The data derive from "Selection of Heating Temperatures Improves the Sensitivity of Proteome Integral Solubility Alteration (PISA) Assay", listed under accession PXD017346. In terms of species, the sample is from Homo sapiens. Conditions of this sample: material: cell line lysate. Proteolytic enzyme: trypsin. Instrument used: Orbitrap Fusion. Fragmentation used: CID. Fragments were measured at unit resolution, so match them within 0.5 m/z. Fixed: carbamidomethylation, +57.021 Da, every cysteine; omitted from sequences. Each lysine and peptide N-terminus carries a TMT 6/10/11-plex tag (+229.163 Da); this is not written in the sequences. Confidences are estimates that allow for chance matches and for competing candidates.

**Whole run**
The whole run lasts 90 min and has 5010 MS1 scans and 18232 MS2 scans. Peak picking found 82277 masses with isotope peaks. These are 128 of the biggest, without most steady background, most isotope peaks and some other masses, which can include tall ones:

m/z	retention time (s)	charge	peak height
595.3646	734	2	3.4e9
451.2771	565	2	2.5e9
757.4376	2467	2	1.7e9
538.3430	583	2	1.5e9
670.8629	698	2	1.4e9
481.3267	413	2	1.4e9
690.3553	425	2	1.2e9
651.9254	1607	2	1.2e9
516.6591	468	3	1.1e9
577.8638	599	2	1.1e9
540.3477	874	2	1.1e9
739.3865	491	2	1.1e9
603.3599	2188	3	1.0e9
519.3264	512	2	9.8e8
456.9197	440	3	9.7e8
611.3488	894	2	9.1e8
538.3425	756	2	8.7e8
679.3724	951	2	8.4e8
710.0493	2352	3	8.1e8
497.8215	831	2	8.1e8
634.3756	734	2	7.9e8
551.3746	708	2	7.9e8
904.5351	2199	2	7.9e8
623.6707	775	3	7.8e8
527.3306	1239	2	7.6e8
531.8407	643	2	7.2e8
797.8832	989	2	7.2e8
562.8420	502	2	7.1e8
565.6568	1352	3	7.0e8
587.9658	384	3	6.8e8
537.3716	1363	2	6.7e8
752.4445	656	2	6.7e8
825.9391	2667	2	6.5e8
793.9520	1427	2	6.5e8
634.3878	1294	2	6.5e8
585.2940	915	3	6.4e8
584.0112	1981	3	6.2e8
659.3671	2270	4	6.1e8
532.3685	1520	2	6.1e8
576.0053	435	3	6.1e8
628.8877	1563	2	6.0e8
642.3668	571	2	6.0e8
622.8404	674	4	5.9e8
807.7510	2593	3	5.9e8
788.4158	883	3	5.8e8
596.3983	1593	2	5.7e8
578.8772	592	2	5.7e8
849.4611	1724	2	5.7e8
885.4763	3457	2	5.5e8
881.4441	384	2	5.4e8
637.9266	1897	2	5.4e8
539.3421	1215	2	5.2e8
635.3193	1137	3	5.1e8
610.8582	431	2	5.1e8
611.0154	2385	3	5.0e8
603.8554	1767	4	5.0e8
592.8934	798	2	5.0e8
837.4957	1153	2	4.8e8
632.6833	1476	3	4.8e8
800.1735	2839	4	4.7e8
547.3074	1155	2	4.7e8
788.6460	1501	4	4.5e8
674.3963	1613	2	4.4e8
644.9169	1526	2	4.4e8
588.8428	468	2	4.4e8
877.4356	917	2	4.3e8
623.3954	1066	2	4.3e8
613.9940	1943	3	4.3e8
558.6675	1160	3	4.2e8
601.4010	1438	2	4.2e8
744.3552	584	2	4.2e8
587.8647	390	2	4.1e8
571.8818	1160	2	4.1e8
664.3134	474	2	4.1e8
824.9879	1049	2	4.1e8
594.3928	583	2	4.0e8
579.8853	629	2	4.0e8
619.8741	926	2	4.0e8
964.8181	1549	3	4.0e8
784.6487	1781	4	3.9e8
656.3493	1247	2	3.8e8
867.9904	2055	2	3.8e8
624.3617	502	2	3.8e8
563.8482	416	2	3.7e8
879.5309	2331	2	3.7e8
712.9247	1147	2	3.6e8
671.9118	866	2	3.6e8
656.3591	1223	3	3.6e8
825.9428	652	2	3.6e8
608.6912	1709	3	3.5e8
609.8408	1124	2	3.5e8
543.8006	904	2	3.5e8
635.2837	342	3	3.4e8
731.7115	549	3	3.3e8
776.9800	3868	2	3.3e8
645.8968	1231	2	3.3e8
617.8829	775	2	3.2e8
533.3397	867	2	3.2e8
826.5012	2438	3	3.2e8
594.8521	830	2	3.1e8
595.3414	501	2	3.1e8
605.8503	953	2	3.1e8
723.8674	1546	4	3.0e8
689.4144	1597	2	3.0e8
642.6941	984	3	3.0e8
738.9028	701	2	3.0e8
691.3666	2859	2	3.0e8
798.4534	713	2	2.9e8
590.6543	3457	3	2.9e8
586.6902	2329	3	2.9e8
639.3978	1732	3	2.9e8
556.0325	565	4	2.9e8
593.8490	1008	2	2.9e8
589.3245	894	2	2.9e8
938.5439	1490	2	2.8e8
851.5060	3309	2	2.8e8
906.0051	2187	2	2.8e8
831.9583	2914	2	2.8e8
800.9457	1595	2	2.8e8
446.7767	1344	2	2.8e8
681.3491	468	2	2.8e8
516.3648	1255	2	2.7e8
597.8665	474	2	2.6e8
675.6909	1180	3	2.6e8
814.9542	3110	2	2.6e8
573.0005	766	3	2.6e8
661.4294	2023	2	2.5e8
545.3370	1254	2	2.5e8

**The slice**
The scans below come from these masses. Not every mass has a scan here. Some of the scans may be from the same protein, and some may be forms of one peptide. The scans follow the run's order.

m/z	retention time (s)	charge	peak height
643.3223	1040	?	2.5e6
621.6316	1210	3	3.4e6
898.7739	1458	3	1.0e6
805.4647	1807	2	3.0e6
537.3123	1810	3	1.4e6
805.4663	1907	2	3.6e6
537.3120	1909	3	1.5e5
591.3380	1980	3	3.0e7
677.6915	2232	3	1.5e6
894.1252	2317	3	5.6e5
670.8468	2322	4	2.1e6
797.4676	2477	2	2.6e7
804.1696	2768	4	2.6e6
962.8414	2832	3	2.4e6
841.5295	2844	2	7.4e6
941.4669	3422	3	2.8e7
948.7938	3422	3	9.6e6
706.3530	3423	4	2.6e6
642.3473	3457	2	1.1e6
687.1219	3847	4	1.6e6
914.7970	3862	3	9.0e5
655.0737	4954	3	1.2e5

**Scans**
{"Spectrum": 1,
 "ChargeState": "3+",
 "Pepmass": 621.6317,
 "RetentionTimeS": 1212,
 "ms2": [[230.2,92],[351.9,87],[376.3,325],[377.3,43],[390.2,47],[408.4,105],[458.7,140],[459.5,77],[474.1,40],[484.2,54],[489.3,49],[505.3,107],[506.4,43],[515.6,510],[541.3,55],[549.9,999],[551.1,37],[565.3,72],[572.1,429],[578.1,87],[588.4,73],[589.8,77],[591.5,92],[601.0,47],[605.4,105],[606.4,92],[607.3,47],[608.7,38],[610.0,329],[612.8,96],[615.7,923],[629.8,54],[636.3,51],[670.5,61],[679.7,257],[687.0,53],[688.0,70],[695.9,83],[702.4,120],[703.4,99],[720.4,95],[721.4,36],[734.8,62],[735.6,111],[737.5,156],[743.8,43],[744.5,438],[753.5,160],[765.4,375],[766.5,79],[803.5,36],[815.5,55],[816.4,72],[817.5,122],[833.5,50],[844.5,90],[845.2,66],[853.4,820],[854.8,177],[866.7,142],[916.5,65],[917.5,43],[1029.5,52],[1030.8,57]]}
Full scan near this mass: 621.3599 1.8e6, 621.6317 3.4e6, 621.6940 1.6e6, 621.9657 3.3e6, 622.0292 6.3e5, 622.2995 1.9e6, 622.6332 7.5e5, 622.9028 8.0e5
Rank 1: CVFEMPNENDK, carrying a sodium ion in place of a proton (+21.982 Da) at an undetermined site
Estimated confidence: good
Peak assignments:
mz,ion
376.3,y1
377.3,y1 13C
390.2,b1
484.2,y6²⁺
489.3,b2
549.9,y7²⁺
588.4,y3-NH3
605.4,y3
615.7,precursor-H2O³⁺
629.8,b8²⁺
636.3,b3
687.0,b9²⁺
688.0,y9²⁺
737.5,y10²⁺
744.5,b10²⁺
765.4,b4
766.5,b4 13C

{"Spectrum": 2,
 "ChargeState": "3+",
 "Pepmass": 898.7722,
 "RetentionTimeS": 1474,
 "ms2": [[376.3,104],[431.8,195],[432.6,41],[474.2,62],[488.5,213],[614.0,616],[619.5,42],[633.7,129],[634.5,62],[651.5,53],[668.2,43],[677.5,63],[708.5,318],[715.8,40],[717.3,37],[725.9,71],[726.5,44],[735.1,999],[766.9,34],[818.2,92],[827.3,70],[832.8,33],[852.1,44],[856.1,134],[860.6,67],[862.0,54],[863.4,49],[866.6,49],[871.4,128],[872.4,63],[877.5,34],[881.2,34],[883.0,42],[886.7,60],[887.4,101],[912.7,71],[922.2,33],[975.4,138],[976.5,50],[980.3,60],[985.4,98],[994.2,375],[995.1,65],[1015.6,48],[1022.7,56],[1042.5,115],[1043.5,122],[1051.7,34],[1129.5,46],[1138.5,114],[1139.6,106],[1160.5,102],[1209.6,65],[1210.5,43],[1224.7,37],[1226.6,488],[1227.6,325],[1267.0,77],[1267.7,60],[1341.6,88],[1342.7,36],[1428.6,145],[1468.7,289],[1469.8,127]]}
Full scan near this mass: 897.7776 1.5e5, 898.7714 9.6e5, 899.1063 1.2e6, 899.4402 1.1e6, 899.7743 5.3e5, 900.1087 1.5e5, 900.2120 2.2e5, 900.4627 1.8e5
Rank 1: HYGFQLYQSDPSGNYGGW(diox)K
Estimated confidence: good
Peak assignments:
mz,ion
376.3,y1
431.8,b5²⁺
488.5,b6²⁺
614.0,y9²⁺
633.7,b8²⁺
651.5,y3
677.5,b9²⁺
708.5,y4
725.9,b10-H2O²⁺
735.1,b10²⁺
860.6,y13²⁺
871.4,y5
872.4,y5 13C
975.4,b6
976.5,b6 13C
985.4,y6
994.2,b15²⁺
1042.5,y7
1129.5,y8
1138.5,b7
1160.5,b18²⁺
1209.6,y9-NH3
1210.5,y9-NH3 13C
1226.6,y9
1227.6,y9 13C
1341.6,y10
1342.7,y10 13C
1428.6,y11
1468.7,b10
1469.8,b10 13C

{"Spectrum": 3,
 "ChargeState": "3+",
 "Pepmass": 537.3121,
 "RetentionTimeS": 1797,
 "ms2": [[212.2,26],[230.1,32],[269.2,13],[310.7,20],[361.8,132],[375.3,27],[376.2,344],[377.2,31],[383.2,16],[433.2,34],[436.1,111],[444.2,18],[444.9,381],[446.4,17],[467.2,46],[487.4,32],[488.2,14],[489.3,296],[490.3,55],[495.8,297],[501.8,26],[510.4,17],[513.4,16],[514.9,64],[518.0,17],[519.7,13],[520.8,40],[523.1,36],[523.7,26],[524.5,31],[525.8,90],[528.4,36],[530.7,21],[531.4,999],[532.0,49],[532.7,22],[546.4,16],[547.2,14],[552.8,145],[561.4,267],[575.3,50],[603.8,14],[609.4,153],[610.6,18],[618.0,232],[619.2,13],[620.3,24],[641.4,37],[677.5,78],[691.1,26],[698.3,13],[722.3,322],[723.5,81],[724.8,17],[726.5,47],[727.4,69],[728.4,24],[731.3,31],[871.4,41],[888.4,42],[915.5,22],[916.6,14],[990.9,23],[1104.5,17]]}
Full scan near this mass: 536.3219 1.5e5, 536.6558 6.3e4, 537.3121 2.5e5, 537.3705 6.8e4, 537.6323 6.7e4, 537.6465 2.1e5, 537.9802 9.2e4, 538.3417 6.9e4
Rank 1: VFVM(ox)PNGMLK
Estimated confidence: firm
Peak assignments:
mz,ion
361.8,b4²⁺
376.2,y1
377.2,y1 13C
436.1,y6-NH3²⁺ or y6-H2O²⁺
444.9,y6²⁺
467.2,b6²⁺
489.3,y2
490.3,y2 13C
495.8,b7²⁺
531.4,precursor-H2O³⁺
561.4,b8²⁺
575.3,b3
618.0,b9²⁺
620.3,y3
641.4,y9²⁺
677.5,y4
722.3,b4
723.5,b4 13C
888.4,y6
915.5,b6-H2O
916.6,b6-H2O 13C

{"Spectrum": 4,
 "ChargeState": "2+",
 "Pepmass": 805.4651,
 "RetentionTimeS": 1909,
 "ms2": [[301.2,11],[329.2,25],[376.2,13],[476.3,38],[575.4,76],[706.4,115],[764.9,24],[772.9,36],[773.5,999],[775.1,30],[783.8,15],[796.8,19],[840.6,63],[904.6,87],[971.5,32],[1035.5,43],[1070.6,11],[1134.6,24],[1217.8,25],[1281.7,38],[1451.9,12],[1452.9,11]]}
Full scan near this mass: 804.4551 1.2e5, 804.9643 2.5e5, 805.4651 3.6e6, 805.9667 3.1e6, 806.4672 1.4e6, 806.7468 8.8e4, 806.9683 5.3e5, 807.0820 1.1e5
Rank 1: VFVMPNGM(ox)LK
Estimated confidence: firm
Peak assignments:
mz,ion
301.2,a1
329.2,b1
376.2,y1
476.3,b2
575.4,b3
706.4,b4
904.6,y6
1035.5,y7
1134.6,y8
1217.8,b9-NH3
1281.7,y9

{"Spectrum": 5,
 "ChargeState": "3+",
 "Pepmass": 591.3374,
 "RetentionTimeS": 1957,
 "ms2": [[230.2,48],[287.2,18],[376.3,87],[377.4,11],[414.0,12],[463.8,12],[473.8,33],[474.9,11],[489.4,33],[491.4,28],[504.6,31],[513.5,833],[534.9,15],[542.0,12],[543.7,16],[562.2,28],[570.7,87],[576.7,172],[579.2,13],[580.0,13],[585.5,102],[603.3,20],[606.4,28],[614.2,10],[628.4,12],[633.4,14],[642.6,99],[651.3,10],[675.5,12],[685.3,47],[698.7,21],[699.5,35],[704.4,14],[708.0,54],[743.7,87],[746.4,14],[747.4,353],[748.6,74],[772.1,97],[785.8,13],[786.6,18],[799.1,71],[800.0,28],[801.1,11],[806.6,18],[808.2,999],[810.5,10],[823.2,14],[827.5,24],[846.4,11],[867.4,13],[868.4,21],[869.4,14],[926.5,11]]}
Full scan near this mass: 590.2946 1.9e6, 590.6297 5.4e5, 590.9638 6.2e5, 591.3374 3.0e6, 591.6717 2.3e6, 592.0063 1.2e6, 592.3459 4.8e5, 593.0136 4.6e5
Rank 1: no confident match

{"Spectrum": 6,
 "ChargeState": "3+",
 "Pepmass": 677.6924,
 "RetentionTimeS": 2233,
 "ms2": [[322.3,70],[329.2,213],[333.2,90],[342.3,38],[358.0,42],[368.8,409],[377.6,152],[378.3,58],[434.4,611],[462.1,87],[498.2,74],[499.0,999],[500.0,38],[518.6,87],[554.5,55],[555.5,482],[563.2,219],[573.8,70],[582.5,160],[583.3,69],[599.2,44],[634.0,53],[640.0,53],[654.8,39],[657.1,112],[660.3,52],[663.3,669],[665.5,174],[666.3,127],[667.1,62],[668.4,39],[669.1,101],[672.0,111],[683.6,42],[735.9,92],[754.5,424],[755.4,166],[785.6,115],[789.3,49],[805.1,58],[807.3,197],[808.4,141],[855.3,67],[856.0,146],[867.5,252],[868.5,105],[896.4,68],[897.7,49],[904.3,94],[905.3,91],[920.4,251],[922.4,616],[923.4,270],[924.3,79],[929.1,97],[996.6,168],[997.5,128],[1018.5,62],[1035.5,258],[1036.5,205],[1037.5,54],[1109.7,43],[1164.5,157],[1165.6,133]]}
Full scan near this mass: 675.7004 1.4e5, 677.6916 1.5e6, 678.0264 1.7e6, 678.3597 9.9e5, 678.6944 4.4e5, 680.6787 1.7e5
Rank 1: VPGVTAIELDEDTGT(-h2o)FR
Estimated confidence: fair
Lower-ranked matches: VPGVTAIELDEDT(-h2o)GTFR - speculative
The fragments leave the site open.
Peak assignments for the leading candidate:
mz,ion
322.3,y2
329.2,b1
434.4,b7²⁺
462.1,y4 or y8²⁺
499.0,b8²⁺
518.6,y9²⁺
555.5,b9²⁺
563.2,y5
573.8,y10-H2O²⁺
582.5,b4
583.3,b4 13C
660.3,y6-H2O
665.5,b5-H2O
668.4,b11-H2O²⁺
672.0,precursor-H2O³⁺
683.6,b5
754.5,b6
755.4,b6 13C
785.6,b13²⁺
789.3,y7-H2O
805.1,b14-H2O²⁺
807.3,y7
867.5,b7
868.5,b7 13C
922.4,y8
923.4,y8 13C
929.1,b16²⁺
996.6,b8
997.5,b8 13C
1018.5,y9-NH3
1035.5,y9
1036.5,y9 13C
1109.7,b9
1164.5,y10
1165.6,y10 13C

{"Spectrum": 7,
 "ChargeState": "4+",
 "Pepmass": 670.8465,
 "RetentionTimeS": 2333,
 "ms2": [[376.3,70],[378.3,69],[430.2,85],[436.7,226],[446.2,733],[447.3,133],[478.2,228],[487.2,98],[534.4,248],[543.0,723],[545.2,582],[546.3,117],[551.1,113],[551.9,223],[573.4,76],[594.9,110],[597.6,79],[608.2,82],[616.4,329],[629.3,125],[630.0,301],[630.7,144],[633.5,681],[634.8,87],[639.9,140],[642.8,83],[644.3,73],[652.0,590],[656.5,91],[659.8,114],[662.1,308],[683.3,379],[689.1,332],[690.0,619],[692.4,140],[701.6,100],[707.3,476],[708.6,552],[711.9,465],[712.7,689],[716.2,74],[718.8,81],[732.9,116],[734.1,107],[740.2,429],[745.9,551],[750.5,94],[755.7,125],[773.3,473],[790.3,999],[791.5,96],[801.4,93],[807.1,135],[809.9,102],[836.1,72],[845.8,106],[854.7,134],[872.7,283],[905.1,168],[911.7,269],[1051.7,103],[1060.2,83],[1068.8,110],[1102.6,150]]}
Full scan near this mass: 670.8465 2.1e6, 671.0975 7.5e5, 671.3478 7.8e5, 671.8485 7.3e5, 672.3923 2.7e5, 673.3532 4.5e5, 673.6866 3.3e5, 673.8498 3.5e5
Rank 1: LTETVVTEYLNSGNANEAVN(deam)GVR
Estimated confidence: good
Peak assignments:
mz,ion
430.2,y8²⁺
446.2,y4
447.3,y4 13C
545.2,y5
546.3,y5 13C
551.1,y11²⁺
573.4,b3
594.9,y12²⁺
616.4,y6
652.0,y13²⁺
708.6,y14²⁺
773.3,b5
790.3,b12²⁺ or y15²⁺
809.9,b13-H2O²⁺
854.7,y16²⁺
872.7,b6
905.1,y17²⁺
911.7,b15²⁺
1068.8,b18²⁺
1102.6,b8

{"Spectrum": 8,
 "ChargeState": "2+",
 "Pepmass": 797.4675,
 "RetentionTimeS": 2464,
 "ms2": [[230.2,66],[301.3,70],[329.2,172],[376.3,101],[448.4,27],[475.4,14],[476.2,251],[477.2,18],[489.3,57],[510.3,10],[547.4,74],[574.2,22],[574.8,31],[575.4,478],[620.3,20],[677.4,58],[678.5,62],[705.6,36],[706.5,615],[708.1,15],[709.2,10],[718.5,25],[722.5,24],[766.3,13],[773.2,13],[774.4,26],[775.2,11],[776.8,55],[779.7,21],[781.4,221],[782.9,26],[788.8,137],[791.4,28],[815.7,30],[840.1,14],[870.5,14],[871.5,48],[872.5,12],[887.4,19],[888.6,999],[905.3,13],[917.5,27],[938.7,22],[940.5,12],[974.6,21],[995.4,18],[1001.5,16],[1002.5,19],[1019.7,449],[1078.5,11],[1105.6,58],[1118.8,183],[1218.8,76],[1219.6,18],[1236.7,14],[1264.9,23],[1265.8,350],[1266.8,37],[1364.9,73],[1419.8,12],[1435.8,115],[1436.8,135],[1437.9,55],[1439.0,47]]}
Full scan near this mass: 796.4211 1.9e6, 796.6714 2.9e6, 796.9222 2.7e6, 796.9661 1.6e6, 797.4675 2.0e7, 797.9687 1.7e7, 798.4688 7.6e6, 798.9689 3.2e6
Against scan 3, this peptide measures about 15.99 Da lighter. The peaks in common include scan 3's b3, y1, y2, y3, y4 and y6. Moved by the same mass: that scan's b4 to 706.5.
Rank 1: VFVMPNGMLK
Estimated confidence: firm
Peak assignments:
mz,ion
301.3,a1
329.2,b1
376.3,y1
448.4,a2
476.2,b2
477.2,b2 13C
489.3,y2
547.4,a3
575.4,b3
620.3,y3
677.4,y4
678.5,a4
706.5,b4
774.4,y5-NH3
788.8,precursor-H2O²⁺
791.4,y5
871.5,y6-NH3
872.5,y6-NH3 13C
888.6,y6
917.5,b6
974.6,b7
1019.7,y7
1105.6,b8
1118.8,y8
1218.8,b9
1219.6,b9 13C
1265.8,y9
1266.8,y9 13C

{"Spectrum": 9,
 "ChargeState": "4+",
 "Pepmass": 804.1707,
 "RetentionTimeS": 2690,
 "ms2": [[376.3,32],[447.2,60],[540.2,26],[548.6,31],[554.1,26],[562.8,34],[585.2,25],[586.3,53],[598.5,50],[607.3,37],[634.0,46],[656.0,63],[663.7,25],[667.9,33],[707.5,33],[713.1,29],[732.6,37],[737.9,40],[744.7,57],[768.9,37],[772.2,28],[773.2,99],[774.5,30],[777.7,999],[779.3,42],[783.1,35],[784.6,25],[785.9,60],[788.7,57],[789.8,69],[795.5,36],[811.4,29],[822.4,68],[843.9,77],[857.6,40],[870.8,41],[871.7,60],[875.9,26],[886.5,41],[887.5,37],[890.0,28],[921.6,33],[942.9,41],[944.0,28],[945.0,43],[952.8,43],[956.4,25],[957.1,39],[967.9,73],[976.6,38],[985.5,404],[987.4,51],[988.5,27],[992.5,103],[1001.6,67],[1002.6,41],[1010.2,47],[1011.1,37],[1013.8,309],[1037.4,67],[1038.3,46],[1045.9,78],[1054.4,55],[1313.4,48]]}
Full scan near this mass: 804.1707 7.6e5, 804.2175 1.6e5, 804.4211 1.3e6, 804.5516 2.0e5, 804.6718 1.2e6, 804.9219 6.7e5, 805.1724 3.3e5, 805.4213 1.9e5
Rank 1: no peptide assigned

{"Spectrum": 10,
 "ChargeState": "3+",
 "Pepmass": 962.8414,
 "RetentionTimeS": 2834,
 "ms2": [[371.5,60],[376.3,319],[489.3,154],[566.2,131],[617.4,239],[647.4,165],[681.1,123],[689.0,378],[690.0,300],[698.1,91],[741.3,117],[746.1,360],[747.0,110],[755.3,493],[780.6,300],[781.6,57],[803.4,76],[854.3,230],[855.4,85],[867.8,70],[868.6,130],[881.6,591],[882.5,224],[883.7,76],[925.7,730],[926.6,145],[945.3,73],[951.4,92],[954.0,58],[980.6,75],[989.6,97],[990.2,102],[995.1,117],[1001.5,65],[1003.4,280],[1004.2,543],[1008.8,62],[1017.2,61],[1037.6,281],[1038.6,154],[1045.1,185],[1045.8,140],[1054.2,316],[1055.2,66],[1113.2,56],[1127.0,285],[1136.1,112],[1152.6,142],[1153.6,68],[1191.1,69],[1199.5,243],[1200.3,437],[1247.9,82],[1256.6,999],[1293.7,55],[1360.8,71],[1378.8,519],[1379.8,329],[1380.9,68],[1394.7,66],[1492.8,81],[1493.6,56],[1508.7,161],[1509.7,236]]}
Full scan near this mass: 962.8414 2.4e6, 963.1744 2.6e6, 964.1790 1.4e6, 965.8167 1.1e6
Rank 1: FINHIFEYTNPEDGVTYQIK
Estimated confidence: firm
Peak assignments:
mz,ion
371.5,b4²⁺
376.3,y1
489.3,y2
566.2,b7²⁺
617.4,y3
647.4,b8²⁺
681.1,y10-H2O²⁺
698.1,b9²⁺
741.3,b4
755.3,b10²⁺
780.6,y4
781.6,y4 13C
803.4,b11²⁺
854.3,b5
855.4,b5 13C
867.8,b12²⁺
881.6,y5
882.5,y5 13C
925.7,b13²⁺
954.0,b14²⁺
980.6,y6
1001.5,b6
1003.4,b15²⁺
1017.2,y15²⁺
1037.6,y7
1038.6,y7 13C
1045.1,b16-H2O²⁺
1054.2,b16²⁺
1127.0,b17-NH3²⁺ or b17-H2O²⁺
1152.6,y8
1153.6,y8 13C
1199.5,b18²⁺ or y18²⁺
1256.6,b19²⁺
1293.7,b8
1360.8,y10-H2O
1378.8,y10
1379.8,y10 13C
1394.7,b9
1492.8,y11
1493.6,y11 13C
1508.7,b10

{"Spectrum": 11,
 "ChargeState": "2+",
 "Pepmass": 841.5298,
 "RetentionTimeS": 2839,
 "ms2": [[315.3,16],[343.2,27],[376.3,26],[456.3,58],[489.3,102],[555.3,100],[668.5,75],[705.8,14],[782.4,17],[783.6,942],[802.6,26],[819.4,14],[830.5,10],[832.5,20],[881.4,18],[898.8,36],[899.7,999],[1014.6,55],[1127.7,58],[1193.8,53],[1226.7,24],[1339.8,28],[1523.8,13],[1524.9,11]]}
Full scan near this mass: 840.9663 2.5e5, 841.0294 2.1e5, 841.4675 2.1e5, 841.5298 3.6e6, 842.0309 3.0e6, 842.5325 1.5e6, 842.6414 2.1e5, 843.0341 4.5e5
Rank 1: ILVLDPPTDLK
Estimated confidence: firm
Peak assignments:
mz,ion
315.3,a1
343.2,b1
376.3,y1
456.3,b2
489.3,y2
555.3,b3
668.5,b4
783.6,b5
802.6,y5
832.5,precursor-H2O²⁺
899.7,y6
1014.6,y7
1127.7,y8
1193.8,b9
1226.7,y9
1339.8,y10

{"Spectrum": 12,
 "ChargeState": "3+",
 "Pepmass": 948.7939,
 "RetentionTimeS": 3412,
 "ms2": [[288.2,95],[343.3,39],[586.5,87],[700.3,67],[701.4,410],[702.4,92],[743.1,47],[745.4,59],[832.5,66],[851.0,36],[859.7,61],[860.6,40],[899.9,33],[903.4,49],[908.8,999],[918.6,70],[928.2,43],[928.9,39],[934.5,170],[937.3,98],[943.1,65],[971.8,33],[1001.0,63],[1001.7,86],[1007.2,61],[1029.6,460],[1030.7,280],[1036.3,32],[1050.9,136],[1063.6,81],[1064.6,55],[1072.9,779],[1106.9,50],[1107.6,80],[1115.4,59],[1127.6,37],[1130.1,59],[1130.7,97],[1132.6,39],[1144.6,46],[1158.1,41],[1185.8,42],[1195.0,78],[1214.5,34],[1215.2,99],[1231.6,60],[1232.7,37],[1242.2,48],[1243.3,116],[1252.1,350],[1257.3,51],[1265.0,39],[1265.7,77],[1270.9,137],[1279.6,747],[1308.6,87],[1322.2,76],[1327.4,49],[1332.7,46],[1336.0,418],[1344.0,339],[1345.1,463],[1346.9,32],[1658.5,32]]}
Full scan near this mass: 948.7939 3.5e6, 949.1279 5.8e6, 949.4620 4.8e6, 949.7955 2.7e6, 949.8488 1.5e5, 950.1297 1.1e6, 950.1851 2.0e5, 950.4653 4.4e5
Rank 1: no confident match

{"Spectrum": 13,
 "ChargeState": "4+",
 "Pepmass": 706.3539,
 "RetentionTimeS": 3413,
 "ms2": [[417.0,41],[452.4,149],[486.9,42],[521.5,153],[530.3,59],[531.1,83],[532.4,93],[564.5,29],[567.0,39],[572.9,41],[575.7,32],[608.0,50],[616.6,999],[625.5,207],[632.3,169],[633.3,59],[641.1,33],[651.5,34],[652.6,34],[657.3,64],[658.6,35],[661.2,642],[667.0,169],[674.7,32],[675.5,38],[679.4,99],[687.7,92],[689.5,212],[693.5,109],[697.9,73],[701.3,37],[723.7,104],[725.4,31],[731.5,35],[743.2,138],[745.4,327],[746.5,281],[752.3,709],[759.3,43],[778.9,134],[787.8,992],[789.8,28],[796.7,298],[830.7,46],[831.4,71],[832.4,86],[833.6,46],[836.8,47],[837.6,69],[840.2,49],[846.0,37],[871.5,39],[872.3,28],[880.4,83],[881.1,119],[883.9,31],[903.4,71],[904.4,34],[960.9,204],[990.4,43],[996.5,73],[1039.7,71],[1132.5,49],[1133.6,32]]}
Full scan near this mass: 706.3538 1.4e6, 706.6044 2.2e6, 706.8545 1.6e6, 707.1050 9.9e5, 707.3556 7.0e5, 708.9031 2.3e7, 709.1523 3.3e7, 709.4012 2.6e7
Rank 1: LNEDMACSVAGITSDANVLTNELR
Estimated confidence: firm
Peak assignments:
mz,ion
452.4,b6²⁺
531.1,y4
532.4,b7²⁺
616.6,y11²⁺
625.5,b9²⁺
632.3,y5
633.3,y5 13C
667.0,y12²⁺
689.5,b11²⁺
701.3,b4
723.7,y13²⁺
745.4,y6
752.3,y14²⁺
787.8,y15²⁺
796.7,b13²⁺
832.4,b5
880.4,y17²⁺
903.4,b6
904.4,b6 13C
960.9,y18²⁺
1132.5,b8-H2O
1133.6,b8-H2O 13C

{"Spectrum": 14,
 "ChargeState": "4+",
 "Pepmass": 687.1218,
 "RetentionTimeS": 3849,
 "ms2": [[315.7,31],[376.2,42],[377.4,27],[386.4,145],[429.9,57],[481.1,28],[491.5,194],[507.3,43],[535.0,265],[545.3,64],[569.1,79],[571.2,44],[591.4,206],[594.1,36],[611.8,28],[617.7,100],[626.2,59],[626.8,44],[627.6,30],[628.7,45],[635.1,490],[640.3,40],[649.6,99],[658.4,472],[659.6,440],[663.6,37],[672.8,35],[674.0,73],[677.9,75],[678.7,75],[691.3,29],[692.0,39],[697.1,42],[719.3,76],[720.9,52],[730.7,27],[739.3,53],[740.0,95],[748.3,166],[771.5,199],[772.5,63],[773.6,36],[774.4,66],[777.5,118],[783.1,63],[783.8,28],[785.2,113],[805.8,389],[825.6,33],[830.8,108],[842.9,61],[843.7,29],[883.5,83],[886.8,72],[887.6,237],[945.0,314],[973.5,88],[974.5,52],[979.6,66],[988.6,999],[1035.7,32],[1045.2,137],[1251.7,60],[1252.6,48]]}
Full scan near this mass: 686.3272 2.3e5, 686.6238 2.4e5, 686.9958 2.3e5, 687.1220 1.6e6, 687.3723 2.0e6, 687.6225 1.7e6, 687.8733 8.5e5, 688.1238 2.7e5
Rank 1: LDSLLSDYDILSLSNIQQHSVR
Estimated confidence: firm
Peak assignments:
mz,ion
386.4,b5²⁺
491.5,y8²⁺
535.0,y9²⁺
545.3,b3
591.4,y10²⁺
635.1,y11²⁺
658.4,b4
748.3,y13²⁺
771.5,b5
772.5,b5 13C
783.1,b12²⁺
805.8,y14²⁺
830.8,b13-H2O²⁺
883.5,b14²⁺
945.0,y16²⁺
973.5,b7
974.5,b7 13C
1251.7,b9
1252.6,b9 13C

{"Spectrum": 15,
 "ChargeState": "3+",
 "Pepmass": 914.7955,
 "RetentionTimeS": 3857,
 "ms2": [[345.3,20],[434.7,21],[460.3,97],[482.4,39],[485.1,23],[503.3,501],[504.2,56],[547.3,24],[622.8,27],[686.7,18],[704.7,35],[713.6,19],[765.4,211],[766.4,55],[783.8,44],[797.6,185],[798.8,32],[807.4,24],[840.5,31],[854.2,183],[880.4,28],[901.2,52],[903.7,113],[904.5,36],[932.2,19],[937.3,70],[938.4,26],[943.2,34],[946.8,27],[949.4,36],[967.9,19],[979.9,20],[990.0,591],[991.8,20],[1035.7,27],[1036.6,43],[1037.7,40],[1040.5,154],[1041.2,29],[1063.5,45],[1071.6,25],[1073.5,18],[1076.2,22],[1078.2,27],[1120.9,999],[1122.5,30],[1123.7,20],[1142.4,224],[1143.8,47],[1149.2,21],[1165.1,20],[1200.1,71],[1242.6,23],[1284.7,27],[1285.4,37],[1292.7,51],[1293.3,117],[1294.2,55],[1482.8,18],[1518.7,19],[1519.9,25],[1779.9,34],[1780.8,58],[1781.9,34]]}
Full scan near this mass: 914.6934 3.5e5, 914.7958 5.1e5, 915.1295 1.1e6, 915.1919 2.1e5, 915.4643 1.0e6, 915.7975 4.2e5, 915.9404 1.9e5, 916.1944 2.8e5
Rank 1: DDSFIRPVTFWIVGDFDSPSGR
Estimated confidence: firm
Peak assignments:
mz,ion
345.3,b1
460.3,b2
482.4,b6²⁺
503.3,y5
504.2,y5 13C
547.3,b3
765.4,y7
766.4,y7 13C
797.6,b11²⁺
807.4,b5
854.2,b12²⁺
880.4,y8
903.7,b13²⁺
937.3,y9
938.4,y9 13C
990.0,b15²⁺
1036.6,y10
1120.9,b17²⁺
1142.4,y20²⁺
1200.1,y21²⁺
1242.6,b9-H2O
1284.7,b21²⁺
1482.8,y13
1779.9,y16

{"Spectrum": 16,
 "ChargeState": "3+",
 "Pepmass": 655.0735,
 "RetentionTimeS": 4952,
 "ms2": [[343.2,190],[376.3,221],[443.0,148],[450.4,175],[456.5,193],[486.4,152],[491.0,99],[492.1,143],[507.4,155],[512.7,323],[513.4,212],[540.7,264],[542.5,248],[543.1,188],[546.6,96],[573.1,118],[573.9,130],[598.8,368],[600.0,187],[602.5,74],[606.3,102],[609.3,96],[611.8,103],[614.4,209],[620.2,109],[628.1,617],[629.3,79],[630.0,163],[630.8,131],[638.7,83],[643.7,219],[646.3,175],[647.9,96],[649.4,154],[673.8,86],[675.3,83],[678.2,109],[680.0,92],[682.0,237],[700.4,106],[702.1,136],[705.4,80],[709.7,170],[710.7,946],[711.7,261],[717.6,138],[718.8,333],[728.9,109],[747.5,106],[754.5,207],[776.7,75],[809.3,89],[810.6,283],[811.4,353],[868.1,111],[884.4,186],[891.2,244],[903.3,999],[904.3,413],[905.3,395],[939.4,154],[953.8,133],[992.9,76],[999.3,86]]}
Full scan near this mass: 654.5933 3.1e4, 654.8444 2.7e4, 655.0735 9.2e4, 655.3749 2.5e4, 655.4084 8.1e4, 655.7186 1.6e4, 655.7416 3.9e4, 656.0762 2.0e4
Rank 1: unknown

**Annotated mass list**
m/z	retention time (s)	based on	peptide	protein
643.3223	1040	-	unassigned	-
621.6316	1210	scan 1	CVFEMPNENDK, carrying a sodium ion in place of a proton (+21.982 Da) at an undetermined site	VAPA
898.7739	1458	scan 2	HYGFQLYQSDPSGNYGGW(diox)K	PSMA4
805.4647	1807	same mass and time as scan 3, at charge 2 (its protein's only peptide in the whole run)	VFVM(ox)PNGMLK	PSME3 (rests on one peptide)
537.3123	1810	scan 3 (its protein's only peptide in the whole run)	VFVM(ox)PNGMLK	PSME3 (rests on one peptide)
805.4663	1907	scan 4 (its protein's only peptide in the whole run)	VFVMPNGM(ox)LK	PSME3 (rests on one peptide)
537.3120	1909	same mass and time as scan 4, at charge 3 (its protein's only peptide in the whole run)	VFVMPNGM(ox)LK	PSME3 (rests on one peptide)
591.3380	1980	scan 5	unassigned	-
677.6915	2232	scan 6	VPGVTAIELDEDTGT(-h2o)FR (site uncertain)	FXR1
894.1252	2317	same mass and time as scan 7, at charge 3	LTETVVTEYLNSGNANEAVN(deam)GVR	EIF4G2
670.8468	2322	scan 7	LTETVVTEYLNSGNANEAVN(deam)GVR	EIF4G2
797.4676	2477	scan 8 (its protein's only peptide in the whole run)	VFVMPNGMLK	PSME3 (rests on one peptide)
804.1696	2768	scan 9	unassigned	-
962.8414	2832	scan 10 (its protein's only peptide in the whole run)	FINHIFEYTNPEDGVTYQIK	NUDT7 (rests on one peptide)
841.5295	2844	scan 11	ILVLDPPTDLK	VAPA
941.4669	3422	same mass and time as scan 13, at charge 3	LNEDMACSVAGITSDANVLTNELR	PSMA4
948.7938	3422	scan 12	unassigned	-
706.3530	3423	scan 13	LNEDMACSVAGITSDANVLTNELR	PSMA4
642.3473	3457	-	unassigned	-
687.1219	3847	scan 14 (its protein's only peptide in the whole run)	LDSLLSDYDILSLSNIQQHSVR	ADAM17 (rests on one peptide)
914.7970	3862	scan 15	DDSFIRPVTFWIVGDFDSPSGR	UGGT1
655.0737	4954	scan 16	unassigned	-

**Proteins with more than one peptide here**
- Scans 1 and 11: 2 peptides of Vesicle-associated membrane protein-associated protein A (VAPA, Q9P0L0). These scans cover residues 14-24 and 128-138 of its 249 residues.
- Scans 2 and 13: 2 peptides of Proteasome subunit alpha type-4 (PSMA4, P25789). These scans cover residues 68-91 and 142-160 of its 261 residues.